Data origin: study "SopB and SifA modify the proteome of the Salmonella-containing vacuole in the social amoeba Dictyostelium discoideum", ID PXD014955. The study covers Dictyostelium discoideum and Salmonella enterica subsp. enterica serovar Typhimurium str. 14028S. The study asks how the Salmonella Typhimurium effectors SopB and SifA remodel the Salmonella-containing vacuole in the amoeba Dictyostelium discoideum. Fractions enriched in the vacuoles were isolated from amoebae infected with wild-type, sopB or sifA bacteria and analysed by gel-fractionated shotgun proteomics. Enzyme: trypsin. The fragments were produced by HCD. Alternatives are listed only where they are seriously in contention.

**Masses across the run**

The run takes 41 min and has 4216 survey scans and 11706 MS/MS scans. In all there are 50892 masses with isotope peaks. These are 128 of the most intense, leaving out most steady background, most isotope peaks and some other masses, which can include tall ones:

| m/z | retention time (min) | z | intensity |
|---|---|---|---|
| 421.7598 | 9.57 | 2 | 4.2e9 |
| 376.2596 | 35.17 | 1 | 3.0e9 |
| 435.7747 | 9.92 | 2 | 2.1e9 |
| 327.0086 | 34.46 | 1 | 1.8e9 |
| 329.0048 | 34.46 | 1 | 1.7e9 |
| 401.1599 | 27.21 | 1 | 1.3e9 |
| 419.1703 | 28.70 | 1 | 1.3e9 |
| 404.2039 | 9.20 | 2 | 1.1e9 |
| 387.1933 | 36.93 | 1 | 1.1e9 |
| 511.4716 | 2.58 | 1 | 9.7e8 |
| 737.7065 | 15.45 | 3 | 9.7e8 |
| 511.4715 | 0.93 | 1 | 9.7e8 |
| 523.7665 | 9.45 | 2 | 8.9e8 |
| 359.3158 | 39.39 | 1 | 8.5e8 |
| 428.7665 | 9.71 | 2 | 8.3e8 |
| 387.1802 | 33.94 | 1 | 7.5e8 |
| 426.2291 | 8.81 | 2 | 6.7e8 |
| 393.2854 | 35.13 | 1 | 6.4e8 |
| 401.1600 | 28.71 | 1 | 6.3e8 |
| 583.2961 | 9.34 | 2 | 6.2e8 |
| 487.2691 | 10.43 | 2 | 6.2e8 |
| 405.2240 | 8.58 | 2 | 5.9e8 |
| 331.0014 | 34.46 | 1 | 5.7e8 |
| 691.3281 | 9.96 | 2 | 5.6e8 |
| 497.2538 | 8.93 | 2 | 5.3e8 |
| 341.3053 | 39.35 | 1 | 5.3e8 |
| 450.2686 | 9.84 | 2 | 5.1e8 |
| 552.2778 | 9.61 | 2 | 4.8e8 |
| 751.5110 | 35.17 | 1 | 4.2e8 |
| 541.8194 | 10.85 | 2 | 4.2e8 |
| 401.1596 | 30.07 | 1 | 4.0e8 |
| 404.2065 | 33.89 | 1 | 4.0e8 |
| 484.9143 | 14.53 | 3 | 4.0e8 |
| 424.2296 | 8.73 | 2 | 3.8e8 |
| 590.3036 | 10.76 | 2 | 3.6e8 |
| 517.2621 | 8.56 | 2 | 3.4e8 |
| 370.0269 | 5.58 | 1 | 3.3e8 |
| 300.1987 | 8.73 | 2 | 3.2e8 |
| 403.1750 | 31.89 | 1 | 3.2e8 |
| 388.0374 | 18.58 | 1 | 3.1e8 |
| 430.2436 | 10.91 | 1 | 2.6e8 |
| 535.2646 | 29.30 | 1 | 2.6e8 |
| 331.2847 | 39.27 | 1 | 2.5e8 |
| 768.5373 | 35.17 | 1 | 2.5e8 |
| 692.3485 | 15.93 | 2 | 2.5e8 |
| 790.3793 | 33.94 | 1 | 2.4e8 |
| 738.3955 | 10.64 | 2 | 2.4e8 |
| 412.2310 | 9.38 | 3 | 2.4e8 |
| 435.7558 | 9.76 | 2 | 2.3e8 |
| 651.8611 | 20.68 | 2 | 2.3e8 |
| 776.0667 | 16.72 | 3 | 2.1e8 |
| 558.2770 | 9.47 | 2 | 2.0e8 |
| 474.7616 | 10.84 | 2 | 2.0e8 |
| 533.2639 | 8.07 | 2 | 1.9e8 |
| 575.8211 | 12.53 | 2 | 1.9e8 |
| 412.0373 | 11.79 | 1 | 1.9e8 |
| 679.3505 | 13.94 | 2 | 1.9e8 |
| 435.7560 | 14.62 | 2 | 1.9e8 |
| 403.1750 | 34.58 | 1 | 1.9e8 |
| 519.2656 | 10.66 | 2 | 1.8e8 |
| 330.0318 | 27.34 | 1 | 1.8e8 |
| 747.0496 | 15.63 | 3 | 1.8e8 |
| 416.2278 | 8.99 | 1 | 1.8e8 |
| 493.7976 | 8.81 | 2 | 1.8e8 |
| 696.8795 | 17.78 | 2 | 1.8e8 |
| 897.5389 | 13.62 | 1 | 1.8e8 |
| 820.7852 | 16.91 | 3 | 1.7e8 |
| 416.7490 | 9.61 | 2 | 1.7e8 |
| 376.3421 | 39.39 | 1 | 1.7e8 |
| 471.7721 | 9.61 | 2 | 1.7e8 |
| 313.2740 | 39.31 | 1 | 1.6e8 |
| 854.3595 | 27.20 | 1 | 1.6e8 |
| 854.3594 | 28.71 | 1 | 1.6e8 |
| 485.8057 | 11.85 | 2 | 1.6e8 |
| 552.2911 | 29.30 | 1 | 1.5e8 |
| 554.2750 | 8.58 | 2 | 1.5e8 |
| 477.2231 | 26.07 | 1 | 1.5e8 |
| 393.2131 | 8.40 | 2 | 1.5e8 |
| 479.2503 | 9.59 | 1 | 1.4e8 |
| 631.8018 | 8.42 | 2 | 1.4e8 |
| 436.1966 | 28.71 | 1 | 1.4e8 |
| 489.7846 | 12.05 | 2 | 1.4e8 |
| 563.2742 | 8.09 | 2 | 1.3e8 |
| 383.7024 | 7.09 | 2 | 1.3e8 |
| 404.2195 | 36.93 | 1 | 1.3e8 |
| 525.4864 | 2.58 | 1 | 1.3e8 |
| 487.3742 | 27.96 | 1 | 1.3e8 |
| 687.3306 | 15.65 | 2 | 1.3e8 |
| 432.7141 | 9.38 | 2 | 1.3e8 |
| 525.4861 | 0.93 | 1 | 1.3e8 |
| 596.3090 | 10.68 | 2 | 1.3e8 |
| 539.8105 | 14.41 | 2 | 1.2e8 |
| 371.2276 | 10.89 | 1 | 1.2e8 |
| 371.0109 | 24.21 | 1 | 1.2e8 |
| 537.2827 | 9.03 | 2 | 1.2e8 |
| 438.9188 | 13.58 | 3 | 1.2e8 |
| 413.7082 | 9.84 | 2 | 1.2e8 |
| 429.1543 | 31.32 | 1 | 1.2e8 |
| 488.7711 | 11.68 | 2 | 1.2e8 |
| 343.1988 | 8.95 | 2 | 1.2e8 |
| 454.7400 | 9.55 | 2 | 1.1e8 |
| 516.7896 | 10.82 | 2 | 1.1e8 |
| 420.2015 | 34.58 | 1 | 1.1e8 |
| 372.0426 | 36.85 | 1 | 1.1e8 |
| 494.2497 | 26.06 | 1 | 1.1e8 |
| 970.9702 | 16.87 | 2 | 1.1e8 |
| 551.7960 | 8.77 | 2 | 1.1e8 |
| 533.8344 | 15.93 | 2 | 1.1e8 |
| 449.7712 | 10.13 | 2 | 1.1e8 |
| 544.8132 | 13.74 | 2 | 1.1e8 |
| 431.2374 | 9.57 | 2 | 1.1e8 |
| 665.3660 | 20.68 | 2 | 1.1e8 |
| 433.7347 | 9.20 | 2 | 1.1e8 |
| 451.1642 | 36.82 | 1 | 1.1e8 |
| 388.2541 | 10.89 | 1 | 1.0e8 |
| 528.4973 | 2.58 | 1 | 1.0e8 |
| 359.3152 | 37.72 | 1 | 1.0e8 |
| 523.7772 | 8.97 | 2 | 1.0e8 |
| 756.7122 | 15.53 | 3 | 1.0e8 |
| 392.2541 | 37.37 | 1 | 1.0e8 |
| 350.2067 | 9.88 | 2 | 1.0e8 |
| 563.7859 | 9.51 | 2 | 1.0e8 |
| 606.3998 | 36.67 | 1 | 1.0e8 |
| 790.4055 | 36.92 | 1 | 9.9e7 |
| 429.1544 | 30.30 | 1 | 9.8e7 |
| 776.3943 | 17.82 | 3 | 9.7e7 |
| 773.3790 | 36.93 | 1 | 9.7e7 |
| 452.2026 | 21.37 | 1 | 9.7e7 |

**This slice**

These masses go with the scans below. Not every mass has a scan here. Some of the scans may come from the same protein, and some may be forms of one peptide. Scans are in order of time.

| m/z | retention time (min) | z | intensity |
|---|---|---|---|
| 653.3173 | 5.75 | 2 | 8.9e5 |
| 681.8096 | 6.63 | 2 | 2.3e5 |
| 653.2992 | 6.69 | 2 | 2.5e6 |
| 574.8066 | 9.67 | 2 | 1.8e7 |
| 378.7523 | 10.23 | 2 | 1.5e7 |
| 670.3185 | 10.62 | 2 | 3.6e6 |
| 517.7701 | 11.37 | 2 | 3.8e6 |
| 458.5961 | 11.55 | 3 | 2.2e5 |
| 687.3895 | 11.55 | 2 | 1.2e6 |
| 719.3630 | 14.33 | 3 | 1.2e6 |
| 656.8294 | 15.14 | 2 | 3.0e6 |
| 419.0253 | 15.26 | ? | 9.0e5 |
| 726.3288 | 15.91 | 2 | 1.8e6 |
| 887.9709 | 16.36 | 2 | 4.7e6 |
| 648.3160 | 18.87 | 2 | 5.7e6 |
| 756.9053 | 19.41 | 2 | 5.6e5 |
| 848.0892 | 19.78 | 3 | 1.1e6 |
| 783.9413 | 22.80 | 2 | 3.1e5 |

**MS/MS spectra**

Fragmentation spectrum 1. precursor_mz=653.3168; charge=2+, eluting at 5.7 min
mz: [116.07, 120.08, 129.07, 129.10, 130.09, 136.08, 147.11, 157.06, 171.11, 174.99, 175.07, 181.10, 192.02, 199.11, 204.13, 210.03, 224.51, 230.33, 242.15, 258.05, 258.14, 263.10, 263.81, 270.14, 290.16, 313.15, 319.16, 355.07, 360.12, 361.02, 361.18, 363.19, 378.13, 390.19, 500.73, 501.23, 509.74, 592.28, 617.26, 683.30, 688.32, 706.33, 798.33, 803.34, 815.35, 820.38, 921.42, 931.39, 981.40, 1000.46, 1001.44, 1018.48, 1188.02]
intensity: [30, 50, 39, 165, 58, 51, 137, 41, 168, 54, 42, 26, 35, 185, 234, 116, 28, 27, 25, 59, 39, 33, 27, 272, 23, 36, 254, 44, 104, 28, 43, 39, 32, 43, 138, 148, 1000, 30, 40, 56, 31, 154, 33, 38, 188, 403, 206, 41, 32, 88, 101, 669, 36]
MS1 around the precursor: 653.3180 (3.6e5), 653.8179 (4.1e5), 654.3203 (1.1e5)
Identified fragments: 509.74 y11²⁺, 1018.48 y11, 820.38 y9, 270.14 b3-H2O, 319.16 y3, 204.13 y2, 921.42 y10, 199.11 internal PT, 171.11 internal PT-CO, 129.10 y1-H2O, 706.33 y8, 501.23 y11-NH3²⁺, 500.73 y11-H2O²⁺, 147.11 y1, 1001.44 y11-NH3, 1000.46 y11-H2O, 130.09 y1-NH3, 390.19 y4, 175.07 b2, 157.06 b2-H2O, 803.34 y9-NH3, 313.15 internal PTN, 688.32 y8-H2O, 592.28 y6, 181.10 internal PT-H2O
Likeliest peptide: SSIPTNGGTTAN[Deamidated]GK (confidence 0.99)
Source protein: EGF-like domain-containing protein (DDB_G0281843, Q54TD6)

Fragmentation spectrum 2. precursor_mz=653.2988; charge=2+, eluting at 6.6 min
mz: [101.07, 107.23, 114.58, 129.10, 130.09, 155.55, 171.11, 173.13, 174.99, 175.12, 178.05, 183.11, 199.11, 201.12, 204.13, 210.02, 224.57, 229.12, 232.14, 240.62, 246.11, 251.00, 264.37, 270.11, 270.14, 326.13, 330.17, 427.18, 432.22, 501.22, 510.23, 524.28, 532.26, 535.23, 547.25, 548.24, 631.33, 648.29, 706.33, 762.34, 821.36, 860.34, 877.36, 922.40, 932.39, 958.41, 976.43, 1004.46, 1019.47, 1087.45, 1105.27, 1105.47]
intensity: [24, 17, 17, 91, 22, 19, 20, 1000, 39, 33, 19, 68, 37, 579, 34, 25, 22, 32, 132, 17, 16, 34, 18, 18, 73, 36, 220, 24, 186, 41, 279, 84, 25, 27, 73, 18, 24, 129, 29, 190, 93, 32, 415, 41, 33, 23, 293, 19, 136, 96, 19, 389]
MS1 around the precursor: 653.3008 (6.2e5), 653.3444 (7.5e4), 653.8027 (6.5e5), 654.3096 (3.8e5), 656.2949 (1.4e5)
Identified fragments: 173.13 a2, 201.12 b2, 877.36 y8, 1105.47 y10, 976.43 y9, 330.17 b3, 762.34 y7, 432.22 y4, 232.14 y2, 648.29 y6, 547.25 y5, 183.11 b2-H2O, 175.12 y1, 229.12 internal VE, 860.34 y8-NH3
Likeliest peptide: TVEVDNTDAEGR (confidence 0.99)
Source protein: Cytosol aminopeptidase (lap, Q5V9F0)

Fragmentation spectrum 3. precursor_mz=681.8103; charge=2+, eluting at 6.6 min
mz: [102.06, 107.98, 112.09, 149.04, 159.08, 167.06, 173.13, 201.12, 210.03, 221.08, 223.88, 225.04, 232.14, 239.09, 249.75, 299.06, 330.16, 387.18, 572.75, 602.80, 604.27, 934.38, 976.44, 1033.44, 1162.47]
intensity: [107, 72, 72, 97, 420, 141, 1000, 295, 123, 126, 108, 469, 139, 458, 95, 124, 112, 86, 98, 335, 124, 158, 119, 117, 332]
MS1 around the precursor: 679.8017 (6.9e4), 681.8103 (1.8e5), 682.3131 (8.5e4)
Identified fragments: 173.13 a2, 201.12 b2, 934.38 y8, 232.14 y2, 604.27 y5, 1033.44 y9, 330.16 b3, 102.06 imm. E, 572.75 y10-H2O²⁺, 112.09 imm. R-NH3
Likeliest peptide: TVEVDNTD[Carbamidomethyl]AEGR (confidence 0.20); TVEVDNTDAE[Carbamidomethyl]GR (confidence 0.15); other (confidence 0.65)
Positional isomers that this scan does not fully resolve.
Source protein: Cytosol aminopeptidase (lap, Q5V9F0), if the peptide is right

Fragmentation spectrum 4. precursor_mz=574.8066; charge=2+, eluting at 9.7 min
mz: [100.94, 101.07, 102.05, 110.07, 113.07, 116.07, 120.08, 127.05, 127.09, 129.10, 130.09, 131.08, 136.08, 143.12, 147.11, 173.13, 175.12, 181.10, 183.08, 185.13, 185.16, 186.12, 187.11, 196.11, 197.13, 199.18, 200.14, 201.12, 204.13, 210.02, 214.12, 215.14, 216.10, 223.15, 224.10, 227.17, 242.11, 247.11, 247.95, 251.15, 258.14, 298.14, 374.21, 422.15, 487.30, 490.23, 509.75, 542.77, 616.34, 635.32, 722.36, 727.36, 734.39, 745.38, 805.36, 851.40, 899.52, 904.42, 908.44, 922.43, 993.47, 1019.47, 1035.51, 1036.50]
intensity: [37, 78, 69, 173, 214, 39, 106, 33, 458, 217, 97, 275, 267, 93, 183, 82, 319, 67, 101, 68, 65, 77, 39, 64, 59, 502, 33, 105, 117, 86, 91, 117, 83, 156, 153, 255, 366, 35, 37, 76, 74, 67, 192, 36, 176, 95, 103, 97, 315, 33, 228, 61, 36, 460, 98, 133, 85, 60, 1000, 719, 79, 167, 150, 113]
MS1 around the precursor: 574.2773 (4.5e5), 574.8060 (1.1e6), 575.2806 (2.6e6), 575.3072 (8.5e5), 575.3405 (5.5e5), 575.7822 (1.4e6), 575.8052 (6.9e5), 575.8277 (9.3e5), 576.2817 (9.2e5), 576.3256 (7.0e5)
Identified fragments: 922.43 y8, 199.18 a2, 175.12 y1, 227.17 b2, 722.36 y6, 1035.51 y9, 851.40 y7, 120.08 imm. F, 509.75 y9-NH3²⁺, 101.07 imm. Q, 102.05 imm. E, 904.42 y8-H2O, 635.32 y5
Likeliest peptide: ILAESQNFAR (confidence 0.99)
Source protein: Cytosol aminopeptidase (lap, Q5V9F0)

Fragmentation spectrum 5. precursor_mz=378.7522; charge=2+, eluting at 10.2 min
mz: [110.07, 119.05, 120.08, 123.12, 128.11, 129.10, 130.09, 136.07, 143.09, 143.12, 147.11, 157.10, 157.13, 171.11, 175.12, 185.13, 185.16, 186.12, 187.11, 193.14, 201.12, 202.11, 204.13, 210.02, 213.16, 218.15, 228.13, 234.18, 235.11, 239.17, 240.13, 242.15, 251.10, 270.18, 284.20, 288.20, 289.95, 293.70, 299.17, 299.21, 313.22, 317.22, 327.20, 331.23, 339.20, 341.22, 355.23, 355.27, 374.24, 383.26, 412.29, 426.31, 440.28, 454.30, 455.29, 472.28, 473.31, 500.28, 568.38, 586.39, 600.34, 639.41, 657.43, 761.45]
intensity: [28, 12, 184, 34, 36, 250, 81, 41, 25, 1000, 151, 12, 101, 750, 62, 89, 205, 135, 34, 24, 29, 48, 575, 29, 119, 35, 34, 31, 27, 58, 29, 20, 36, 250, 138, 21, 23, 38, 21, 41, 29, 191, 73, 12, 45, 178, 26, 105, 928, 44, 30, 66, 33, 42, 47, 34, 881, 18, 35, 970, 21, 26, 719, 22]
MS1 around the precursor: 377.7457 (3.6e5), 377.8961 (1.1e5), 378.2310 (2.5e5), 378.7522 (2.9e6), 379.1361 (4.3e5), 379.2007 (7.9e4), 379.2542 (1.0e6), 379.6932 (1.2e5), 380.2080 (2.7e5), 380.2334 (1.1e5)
Identified fragments: 143.12 a2, 586.39 y6, 374.24 y4, 473.31 y5, 171.11 b2, 657.43 y7, 204.13 y2, 129.10 y1-H2O, 270.18 internal IVG, 185.16 internal IV-CO, 317.22 y3, 341.22 internal AIVG, 147.11 y1, 284.20 b3, 186.12 y2-H2O, 213.16 internal IV, 355.27 a4, 157.13 internal AI-CO, 185.13 internal AI, 130.09 y1-NH3, 327.20 internal VGLG, 383.26 b4, 299.21 y3-H2O, 293.70 y6²⁺, 228.13 internal GLG, 187.11 y2-NH3, 440.28 b5, 412.29 a5, 157.10 internal VG
Likeliest peptide: VAIVGLGK (confidence 0.99)
Source protein: Cytosol aminopeptidase (lap, Q5V9F0)

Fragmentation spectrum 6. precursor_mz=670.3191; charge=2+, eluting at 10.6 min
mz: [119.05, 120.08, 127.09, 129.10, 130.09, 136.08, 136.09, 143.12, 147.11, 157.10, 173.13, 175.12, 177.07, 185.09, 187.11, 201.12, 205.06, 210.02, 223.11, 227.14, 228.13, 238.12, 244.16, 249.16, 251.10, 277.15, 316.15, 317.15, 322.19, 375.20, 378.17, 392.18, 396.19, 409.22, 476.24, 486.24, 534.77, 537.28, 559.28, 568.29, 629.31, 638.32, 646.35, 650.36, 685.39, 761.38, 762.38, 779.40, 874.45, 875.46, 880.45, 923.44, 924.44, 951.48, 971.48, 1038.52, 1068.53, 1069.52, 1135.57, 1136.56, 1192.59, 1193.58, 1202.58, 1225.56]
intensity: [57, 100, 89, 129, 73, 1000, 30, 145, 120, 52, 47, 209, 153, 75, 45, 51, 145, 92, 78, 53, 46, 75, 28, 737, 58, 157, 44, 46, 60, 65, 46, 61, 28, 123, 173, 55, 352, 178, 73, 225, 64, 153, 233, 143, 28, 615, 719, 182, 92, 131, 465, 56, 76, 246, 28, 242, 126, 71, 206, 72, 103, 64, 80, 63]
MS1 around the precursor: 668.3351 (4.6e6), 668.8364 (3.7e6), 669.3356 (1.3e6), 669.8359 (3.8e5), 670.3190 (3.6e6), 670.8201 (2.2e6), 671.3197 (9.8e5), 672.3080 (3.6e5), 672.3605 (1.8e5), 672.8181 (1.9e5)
Identified fragments: 762.38 y6-NH3, 880.45 y7, 951.48 y8, 1038.52 y9, 568.29 y10²⁺, 175.12 y1, 1135.57 y10, 779.40 y6, 537.28 y4, 476.24 y8²⁺, 638.32 prec-CH4SO²⁺, 177.07 a2, 205.06 b2, 650.36 y5, 409.22 y3, 1192.59 y11, 120.08 imm. F, 238.12 b3-CH4SO, 559.28 y10-H2O²⁺, 322.19 y2, 396.19 b5-CH4SO
Likeliest peptide: M[Oxidation]GPSATEIQSFR (confidence 0.99)
Source protein: Myosin-I heavy chain (myoI, Q9U1M8)

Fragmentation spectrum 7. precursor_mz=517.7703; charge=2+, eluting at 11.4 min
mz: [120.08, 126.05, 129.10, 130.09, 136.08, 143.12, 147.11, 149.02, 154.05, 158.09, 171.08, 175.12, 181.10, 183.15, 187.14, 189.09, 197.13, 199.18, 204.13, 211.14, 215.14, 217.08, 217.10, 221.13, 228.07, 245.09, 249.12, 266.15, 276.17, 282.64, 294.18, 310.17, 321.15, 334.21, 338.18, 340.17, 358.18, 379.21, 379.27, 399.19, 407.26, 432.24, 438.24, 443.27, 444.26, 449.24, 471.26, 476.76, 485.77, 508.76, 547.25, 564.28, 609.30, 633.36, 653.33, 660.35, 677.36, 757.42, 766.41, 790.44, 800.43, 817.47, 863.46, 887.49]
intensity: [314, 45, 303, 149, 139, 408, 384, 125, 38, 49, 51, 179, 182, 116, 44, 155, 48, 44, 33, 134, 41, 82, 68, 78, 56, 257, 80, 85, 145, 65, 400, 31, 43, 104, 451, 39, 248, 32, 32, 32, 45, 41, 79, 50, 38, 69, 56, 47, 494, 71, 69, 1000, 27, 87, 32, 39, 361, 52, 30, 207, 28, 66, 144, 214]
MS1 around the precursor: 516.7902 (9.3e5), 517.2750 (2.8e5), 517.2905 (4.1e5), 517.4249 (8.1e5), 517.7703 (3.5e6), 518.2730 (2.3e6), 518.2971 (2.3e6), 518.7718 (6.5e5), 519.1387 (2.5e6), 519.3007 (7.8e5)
Identified fragments: 564.28 y4, 485.77 prec-CH4SO²⁺, 338.18 y2, 294.18 b3-CH4SO, 677.36 y5, 245.09 b2, 358.18 b3, 887.49 y7, 790.44 y6, 181.10 b2-CH4SO, 175.12 y1, 136.08 imm. Y, 211.14 internal PL, 183.15 internal PL-CO, 633.36 b6-CH4SO, 508.76 prec-H2O²⁺, 547.25 y4-NH3, 217.10 a2, 282.64 y4²⁺, 471.26 b4, 443.27 a4, 158.09 y1-NH3, 407.26 b4-CH4SO, 321.15 y2-NH3, 340.17 b3-H2O, 444.26 y7²⁺
Likeliest peptide: M[Oxidation]PLIPEYR (confidence 0.99)
Source protein: Cytosol aminopeptidase (lap, Q5V9F0)

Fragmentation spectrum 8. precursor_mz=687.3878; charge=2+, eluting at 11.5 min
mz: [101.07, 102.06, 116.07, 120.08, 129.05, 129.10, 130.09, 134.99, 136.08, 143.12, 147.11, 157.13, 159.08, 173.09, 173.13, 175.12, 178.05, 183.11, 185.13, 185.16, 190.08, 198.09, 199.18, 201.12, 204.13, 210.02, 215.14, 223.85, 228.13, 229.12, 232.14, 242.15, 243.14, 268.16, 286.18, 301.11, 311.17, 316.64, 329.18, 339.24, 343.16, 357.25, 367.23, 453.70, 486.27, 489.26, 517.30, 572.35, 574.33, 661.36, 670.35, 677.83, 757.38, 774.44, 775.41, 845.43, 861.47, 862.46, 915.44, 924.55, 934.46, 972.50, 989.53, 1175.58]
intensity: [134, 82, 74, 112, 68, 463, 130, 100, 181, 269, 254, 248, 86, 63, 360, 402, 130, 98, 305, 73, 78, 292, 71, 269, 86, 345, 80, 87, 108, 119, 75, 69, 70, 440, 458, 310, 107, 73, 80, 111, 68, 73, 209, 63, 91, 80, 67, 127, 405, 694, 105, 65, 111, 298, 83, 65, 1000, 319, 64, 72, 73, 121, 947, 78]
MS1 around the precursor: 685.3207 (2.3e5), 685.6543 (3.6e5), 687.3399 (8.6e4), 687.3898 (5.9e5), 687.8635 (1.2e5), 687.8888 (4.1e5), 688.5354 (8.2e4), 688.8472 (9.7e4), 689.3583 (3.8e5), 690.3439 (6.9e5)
Identified fragments: 861.47 y9, 989.53 y10, 661.36 y7, 286.18 b3, 268.16 b3-H2O, 574.33 y6, 175.12 y1, 173.13 internal TV-CO, 185.13 b2, 774.44 y8, 201.12 internal TV, 157.13 a2, 367.23 b4-H2O, 101.07 imm. Q, 972.50 y10-NH3, 228.13 internal VQ, 311.17 internal TVQ-H2O, 183.11 internal TV-H2O, 486.27 y10-H2O²⁺, 159.08 internal GT, 329.18 internal TVQ, 242.15 internal GAL, 517.30 y5, 173.09 internal AT
Likeliest peptide: IATVQSISGTGALR (confidence 0.99)
Source protein: Aspartate aminotransferase, mitochondrial (aatA, Q55F21)

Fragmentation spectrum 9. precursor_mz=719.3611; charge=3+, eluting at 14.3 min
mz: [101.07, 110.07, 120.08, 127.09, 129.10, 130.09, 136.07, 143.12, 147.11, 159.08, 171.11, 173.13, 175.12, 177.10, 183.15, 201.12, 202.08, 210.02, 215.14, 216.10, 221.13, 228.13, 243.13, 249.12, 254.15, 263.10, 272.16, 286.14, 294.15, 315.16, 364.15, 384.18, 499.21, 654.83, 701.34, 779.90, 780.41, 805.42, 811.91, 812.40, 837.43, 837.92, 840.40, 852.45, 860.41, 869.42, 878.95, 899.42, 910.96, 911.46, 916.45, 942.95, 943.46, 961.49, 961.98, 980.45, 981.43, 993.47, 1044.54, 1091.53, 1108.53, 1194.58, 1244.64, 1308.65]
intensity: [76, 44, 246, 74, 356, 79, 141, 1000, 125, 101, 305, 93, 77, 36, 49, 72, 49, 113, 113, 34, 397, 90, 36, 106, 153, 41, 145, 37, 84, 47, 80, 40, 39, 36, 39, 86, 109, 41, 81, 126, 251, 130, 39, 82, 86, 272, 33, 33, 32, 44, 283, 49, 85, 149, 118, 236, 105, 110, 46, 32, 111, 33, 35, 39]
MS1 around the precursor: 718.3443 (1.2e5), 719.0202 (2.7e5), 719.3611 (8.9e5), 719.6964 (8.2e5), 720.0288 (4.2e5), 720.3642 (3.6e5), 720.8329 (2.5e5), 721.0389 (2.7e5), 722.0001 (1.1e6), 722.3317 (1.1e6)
Identified fragments: 143.12 a2, 221.13 internal TF-CO, 129.10 y1-H2O, 171.11 b2, 916.45 y9-CH4SO, 869.42 y17²⁺, 120.08 imm. F, 980.45 y9, 254.15 b3-H2O, 272.16 b3, 837.92 b17-H2O²⁺, 812.40 y16²⁺ iso1, 147.11 y1, 215.14 internal IT, 1108.53 y10, 993.47 y19²⁺, 249.12 internal TF, 159.08 internal SA, 173.13 internal IS-CO, 228.13 internal GGI, 860.41 y17-H2O²⁺, 943.46 y18²⁺ iso1, 294.15 y2, 811.91 y16²⁺, 364.15 internal TFD, 130.09 y1-NH3, 201.12 internal IS, 202.08 internal SGG, 942.95 y18²⁺, 315.16 internal SGGI, 1044.54 y10-CH4SO, 263.10 internal FD, 1308.65 y12, 654.83 y12²⁺, 1091.53 y10-NH3
Likeliest peptide: GITFDSGGISIKPSANM[Oxidation]GLM[Oxidation]K (confidence 0.90)
Source protein: Cytosol aminopeptidase (lap, Q5V9F0)

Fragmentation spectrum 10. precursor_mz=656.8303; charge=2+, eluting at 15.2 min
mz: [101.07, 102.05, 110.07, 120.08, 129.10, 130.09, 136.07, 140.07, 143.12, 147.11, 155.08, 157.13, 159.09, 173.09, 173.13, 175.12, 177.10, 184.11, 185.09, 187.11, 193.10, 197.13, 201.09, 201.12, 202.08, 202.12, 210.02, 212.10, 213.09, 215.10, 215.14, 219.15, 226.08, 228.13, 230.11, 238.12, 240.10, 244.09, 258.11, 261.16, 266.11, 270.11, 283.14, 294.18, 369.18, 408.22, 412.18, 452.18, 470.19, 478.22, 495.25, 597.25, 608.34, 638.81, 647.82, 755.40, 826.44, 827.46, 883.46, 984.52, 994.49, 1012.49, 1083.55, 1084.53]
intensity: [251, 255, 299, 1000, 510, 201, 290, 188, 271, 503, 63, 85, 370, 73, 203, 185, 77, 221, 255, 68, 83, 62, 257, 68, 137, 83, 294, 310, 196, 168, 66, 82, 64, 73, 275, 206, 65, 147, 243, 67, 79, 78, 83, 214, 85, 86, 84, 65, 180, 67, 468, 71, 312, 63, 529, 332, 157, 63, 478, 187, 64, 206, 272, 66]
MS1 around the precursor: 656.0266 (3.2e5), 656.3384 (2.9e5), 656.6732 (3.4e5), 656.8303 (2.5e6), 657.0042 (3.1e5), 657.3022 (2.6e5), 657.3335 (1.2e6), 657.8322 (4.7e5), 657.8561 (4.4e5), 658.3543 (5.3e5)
Identified fragments: 120.08 imm. F, 647.82 prec-H2O²⁺, 129.10 y1-H2O, 147.11 y1, 883.46 y8, 495.25 y4, 755.40 y6, 608.34 y5, 212.10 b2-H2O, 230.11 b2, 1083.55 y10, 201.09 internal AE, 102.05 imm. E, 101.07 a1, 258.11 internal AEG, 294.18 y2, 173.13 internal LS-CO, 130.09 y1-NH3, 213.09 b2-NH3, 470.19 b5-NH3, 826.44 y7, 202.08 internal SN, 408.22 y3, 412.18 b4-H2O, 283.14 b3-H2O, 202.12 a2, 173.09 internal TA, 201.12 internal LS, 478.22 y4-NH3, 240.10 internal AEG-H2O, 994.49 y9-H2O, 155.08 internal TA-H2O
Likeliest peptide: QTAEGAFLSNFK (confidence 0.99)
Source protein: Cytosol aminopeptidase (lap, Q5V9F0)

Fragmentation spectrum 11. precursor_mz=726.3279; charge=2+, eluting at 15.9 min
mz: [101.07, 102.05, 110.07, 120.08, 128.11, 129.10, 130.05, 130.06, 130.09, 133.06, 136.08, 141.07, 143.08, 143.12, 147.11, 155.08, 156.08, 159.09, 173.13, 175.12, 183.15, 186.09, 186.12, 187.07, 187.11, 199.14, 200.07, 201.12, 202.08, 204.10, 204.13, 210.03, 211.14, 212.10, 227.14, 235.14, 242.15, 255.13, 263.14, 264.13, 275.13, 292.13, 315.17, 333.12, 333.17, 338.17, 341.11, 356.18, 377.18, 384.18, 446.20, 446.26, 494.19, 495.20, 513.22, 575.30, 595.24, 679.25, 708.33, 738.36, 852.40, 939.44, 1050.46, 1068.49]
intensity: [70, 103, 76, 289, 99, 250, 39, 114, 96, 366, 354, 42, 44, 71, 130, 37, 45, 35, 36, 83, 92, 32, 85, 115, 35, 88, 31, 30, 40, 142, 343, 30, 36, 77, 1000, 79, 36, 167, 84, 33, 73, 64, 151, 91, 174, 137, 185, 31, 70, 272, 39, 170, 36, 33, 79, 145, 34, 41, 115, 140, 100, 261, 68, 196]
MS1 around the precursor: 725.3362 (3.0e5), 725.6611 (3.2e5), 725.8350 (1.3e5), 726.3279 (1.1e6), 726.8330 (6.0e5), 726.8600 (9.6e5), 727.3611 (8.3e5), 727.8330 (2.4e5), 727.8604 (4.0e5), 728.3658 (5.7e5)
Identified fragments: no assignments
Likeliest peptide: unassigned

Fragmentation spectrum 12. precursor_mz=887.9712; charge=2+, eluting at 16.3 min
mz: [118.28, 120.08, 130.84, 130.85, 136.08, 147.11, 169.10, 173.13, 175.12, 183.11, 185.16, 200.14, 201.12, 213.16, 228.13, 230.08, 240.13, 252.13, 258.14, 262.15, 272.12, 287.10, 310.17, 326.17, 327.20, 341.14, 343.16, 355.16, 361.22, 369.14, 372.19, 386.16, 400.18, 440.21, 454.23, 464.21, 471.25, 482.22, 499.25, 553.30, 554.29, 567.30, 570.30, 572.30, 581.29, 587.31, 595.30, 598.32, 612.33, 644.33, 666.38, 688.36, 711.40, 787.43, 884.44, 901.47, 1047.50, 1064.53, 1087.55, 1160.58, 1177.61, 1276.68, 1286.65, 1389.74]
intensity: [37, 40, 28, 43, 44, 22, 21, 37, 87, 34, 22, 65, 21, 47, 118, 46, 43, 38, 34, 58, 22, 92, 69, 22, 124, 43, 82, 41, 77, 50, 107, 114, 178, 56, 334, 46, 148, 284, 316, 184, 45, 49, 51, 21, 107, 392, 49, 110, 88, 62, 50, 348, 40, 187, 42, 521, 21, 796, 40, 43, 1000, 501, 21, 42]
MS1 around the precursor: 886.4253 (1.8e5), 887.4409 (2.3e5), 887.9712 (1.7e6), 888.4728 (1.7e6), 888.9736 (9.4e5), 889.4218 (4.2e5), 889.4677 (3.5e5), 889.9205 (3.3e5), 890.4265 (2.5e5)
Identified fragments: 1177.61 y10, 1064.53 y9, 901.47 y8, 1276.68 y11, 587.31 y5, 688.36 y6, 499.25 b5, 482.22 b5-NH3, 787.43 y7, 400.18 internal GDNL, 471.25 a5, 327.20 internal NLV, 228.13 internal NL, 386.16 b4, 598.32 b6, 581.29 b6-NH3, 287.10 internal GDN, 175.12 y1, 343.16 internal DNL, 361.22 y3, 200.14 internal NL-CO, 262.15 y2, 369.14 b4-NH3, 213.16 internal LV, 230.08 internal DN, 136.08 imm. Y, 1160.58 y10-NH3, 884.44 y8-NH3, 711.40 b7, 173.13 internal VT-CO, 183.11 internal VT-H2O, 272.12 b3, 326.17 internal PEV, 185.16 internal LV-CO, 201.12 internal VT, 1047.50 y9-NH3
Likeliest peptide: VGDNLVLYNVTPEVSR (confidence 0.99)
Source protein: Cytosol aminopeptidase (lap, Q5V9F0)

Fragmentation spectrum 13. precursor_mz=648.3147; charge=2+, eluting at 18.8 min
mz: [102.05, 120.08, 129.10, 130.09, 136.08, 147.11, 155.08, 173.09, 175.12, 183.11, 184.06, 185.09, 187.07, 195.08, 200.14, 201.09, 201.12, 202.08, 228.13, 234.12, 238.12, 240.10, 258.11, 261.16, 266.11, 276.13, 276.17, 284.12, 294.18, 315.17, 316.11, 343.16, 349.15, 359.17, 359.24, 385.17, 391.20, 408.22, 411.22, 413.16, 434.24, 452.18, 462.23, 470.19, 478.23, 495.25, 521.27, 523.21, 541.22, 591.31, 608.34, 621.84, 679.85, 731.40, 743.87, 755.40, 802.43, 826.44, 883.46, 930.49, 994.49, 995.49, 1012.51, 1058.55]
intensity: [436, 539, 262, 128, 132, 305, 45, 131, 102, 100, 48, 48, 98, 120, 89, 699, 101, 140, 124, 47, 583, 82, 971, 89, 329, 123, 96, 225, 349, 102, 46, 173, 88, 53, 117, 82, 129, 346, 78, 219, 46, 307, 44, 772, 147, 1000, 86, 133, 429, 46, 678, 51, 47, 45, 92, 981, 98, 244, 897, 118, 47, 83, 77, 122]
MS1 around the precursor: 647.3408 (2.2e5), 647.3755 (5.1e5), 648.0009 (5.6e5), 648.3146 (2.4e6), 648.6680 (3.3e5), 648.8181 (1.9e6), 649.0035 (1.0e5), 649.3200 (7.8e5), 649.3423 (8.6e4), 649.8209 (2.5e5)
Against scan 10, this peptide measures about 17.03 Da lighter. Recurring here: scan 10's y1, y2, y3, y4, y5, y6, y7 and y8.
Identified fragments: 495.25 y4, 755.40 y6, 258.11 internal AEG, 883.46 y8, 470.19 b5, 201.09 internal AE, 608.34 y5, 120.08 imm. F, 102.05 imm. E, 541.22 b6, 294.18 y2, 408.22 y3, 266.11 b3-H2O, 452.18 b5-H2O, 147.11 y1, 129.10 y1-H2O, 826.44 y7, 284.12 b3, 413.16 b4, 478.23 y4-NH3, 202.08 internal SN, 523.21 b6-H2O, 173.09 internal TA, 391.20 y3-NH3, 130.09 y1-NH3, 276.13 internal GAF, 195.08 b2-H2O, 315.17 internal LSN, 201.12 internal LS, 183.11 internal LS-H2O, 187.07 internal EG, 276.17 y2-H2O, 261.16 internal FL, 349.15 internal SNF, 995.49 y9-NH3, 385.17 a4, 240.10 internal AEG-H2O, 1012.51 y9, 185.09 a2, 994.49 y9-H2O, 591.31 y5-NH3, 155.08 internal TA-H2O, 462.23 internal FLSN
Likeliest peptide: [Gln->pyro-Glu]-QTAEGAFLSNFK (confidence 0.99)
Source protein: Cytosol aminopeptidase (lap, Q5V9F0)

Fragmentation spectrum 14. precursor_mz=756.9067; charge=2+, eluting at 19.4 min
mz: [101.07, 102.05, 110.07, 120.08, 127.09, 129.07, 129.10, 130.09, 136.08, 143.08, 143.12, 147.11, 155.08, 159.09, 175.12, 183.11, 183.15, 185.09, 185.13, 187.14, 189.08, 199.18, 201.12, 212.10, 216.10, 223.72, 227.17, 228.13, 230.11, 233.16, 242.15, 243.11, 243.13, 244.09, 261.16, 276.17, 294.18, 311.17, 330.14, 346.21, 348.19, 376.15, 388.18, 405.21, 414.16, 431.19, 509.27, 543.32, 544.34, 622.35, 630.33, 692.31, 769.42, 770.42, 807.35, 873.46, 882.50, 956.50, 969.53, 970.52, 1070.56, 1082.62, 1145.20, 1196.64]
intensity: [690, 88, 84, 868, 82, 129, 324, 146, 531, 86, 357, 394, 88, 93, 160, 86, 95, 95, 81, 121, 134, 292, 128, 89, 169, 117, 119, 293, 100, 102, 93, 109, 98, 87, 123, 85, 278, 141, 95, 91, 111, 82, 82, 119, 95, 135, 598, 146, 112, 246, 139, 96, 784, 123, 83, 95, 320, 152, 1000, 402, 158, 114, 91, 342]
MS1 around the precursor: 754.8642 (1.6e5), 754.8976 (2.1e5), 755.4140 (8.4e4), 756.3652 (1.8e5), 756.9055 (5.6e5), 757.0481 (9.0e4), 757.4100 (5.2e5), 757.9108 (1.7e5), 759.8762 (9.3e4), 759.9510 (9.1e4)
Identified fragments: 969.53 y8, 120.08 imm. F, 769.42 y6, 101.07 imm. Q, 509.27 y4, 147.11 y1, 1196.64 y10, 129.10 y1-H2O, 882.50 y7, 228.13 internal NL, 294.18 y2, 622.35 y5, 216.10 internal SQ, 130.09 y1-NH3, 431.19 b4, 189.08 b2, 201.12 internal LS, 261.16 internal IF, 405.21 y3-NH3, 1082.62 y9, 348.19 internal SIF, 243.11 internal QN, 233.16 internal IF-CO, 873.46 b8-H2O, 414.16 b4-NH3, 330.14 internal SQN, 183.11 internal LS-H2O, 276.17 y2-H2O
Likeliest peptide: TSQNLSIFLSQFK (confidence 0.99)
Source protein: Formin-A (forA, Q54WH2)

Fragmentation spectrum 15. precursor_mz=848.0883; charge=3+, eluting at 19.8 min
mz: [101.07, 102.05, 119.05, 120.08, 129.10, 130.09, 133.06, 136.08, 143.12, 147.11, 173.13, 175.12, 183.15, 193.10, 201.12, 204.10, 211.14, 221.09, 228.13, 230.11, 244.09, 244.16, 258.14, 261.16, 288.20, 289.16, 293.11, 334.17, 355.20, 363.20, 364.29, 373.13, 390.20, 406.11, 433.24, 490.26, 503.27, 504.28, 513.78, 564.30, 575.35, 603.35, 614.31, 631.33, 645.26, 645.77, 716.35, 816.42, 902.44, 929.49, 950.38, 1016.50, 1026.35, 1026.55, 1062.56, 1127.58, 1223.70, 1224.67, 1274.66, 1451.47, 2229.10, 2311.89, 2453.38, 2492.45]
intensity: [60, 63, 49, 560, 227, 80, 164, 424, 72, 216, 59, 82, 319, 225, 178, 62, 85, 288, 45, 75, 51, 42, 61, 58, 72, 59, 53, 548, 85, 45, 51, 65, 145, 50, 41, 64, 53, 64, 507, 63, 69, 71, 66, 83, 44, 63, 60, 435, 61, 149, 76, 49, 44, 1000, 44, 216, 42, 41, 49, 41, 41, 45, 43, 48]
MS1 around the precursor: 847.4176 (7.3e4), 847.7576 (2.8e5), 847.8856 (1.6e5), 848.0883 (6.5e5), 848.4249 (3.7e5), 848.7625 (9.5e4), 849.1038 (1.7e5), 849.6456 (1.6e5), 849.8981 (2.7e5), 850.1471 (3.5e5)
Identified fragments: 1026.55 y9, 120.08 imm. F, 334.17 b3, 513.78 y9²⁺, 816.42 y7, 136.08 imm. Y, 183.15 internal PL-CO, 221.09 b2, 129.10 y1-H2O, 193.10 a2, 147.11 y1, 1127.58 y10, 929.49 y8, 390.20 y3, 211.14 internal PL, 631.33 y5, 130.09 y1-NH3, 603.35 b6, 575.35 a6, 614.31 y5-NH3, 373.13 internal ENE, 490.26 b5, 564.30 y10²⁺, 102.05 imm. E, 258.14 y2-H2O, 101.07 imm. Q, 293.11 internal YE, 503.27 y4, 244.09 internal EN, 1274.66 y11, 228.13 internal LN, 433.24 b4
Likeliest peptide: GYIVGIYENEEFTPLGQQLNEK isolated at M+1 (confidence 0.98)
Source protein: Cytosol aminopeptidase (lap, Q5V9F0)

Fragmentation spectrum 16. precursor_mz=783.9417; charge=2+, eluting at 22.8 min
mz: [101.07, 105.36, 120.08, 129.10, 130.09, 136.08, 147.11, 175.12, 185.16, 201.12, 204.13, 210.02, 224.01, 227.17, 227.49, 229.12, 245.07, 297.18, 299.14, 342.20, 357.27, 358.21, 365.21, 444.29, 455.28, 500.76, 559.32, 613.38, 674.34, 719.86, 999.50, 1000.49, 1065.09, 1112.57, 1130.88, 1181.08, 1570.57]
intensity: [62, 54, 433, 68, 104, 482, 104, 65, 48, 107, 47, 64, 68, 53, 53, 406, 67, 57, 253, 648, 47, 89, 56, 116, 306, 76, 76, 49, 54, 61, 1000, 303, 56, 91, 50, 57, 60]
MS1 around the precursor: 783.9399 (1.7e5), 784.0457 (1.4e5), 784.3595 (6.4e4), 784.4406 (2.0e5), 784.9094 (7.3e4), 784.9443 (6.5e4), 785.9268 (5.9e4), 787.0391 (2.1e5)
Identified fragments: 999.50 y9, 342.20 b3, 229.12 b2, 455.28 b4, 444.29 y4, 201.12 a2, 559.32 y5, 175.12 y1, 674.34 y6, 227.17 internal LL
Likeliest peptide: DLLLLPIDDDVGIR (confidence 0.99)
Source protein: Formin-A (forA, Q54WH2)

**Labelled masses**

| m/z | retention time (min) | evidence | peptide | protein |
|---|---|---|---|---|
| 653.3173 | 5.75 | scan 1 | SSIPTNGGTTAN[Deamidated]GK | EGF-like domain-containing protein (Q54TD6) |
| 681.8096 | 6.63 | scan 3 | TVEVDNTD[Carbamidomethyl]AEGR (only a guess) | lap, if the peptide is right |
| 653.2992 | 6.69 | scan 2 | TVEVDNTDAEGR | lap |
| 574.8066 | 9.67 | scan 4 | ILAESQNFAR | lap |
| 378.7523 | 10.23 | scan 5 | VAIVGLGK | lap |
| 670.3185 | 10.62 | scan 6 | M[Oxidation]GPSATEIQSFR | myoI |
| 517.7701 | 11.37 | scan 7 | M[Oxidation]PLIPEYR | lap |
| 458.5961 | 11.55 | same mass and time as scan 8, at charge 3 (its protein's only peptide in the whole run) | IATVQSISGTGALR | aatA (rests on one peptide) |
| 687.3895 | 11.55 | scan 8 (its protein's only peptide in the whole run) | IATVQSISGTGALR | aatA (rests on one peptide) |
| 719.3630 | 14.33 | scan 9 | GITFDSGGISIKPSANM[Oxidation]GLM[Oxidation]K | lap |
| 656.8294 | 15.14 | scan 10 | QTAEGAFLSNFK | lap |
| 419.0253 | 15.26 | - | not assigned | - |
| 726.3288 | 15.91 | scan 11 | not assigned | - |
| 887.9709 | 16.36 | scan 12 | VGDNLVLYNVTPEVSR | lap |
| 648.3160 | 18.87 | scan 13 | [Gln->pyro-Glu]-QTAEGAFLSNFK | lap |
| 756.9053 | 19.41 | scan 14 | TSQNLSIFLSQFK | forA |
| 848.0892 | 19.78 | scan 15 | GYIVGIYENEEFTPLGQQLNEK isolated at M+1 | lap |
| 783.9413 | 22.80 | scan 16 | DLLLLPIDDDVGIR | forA |

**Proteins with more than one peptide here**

- Scans 2, 4, 5, 7, 9, 10, 12, 13 and 15: 8 peptides of Cytosol aminopeptidase (lap, Q5V9F0). These scans cover residues 37-58, 76-99, 144-155, 193-202, 287-307, 361-372 and 436-443 of its 520 residues. Scan 3 may belong here too.
- Scans 14 and 16: 2 peptides of Formin-A (forA, Q54WH2). These scans cover residues 506-519 and 835-847 of its 1218 residues.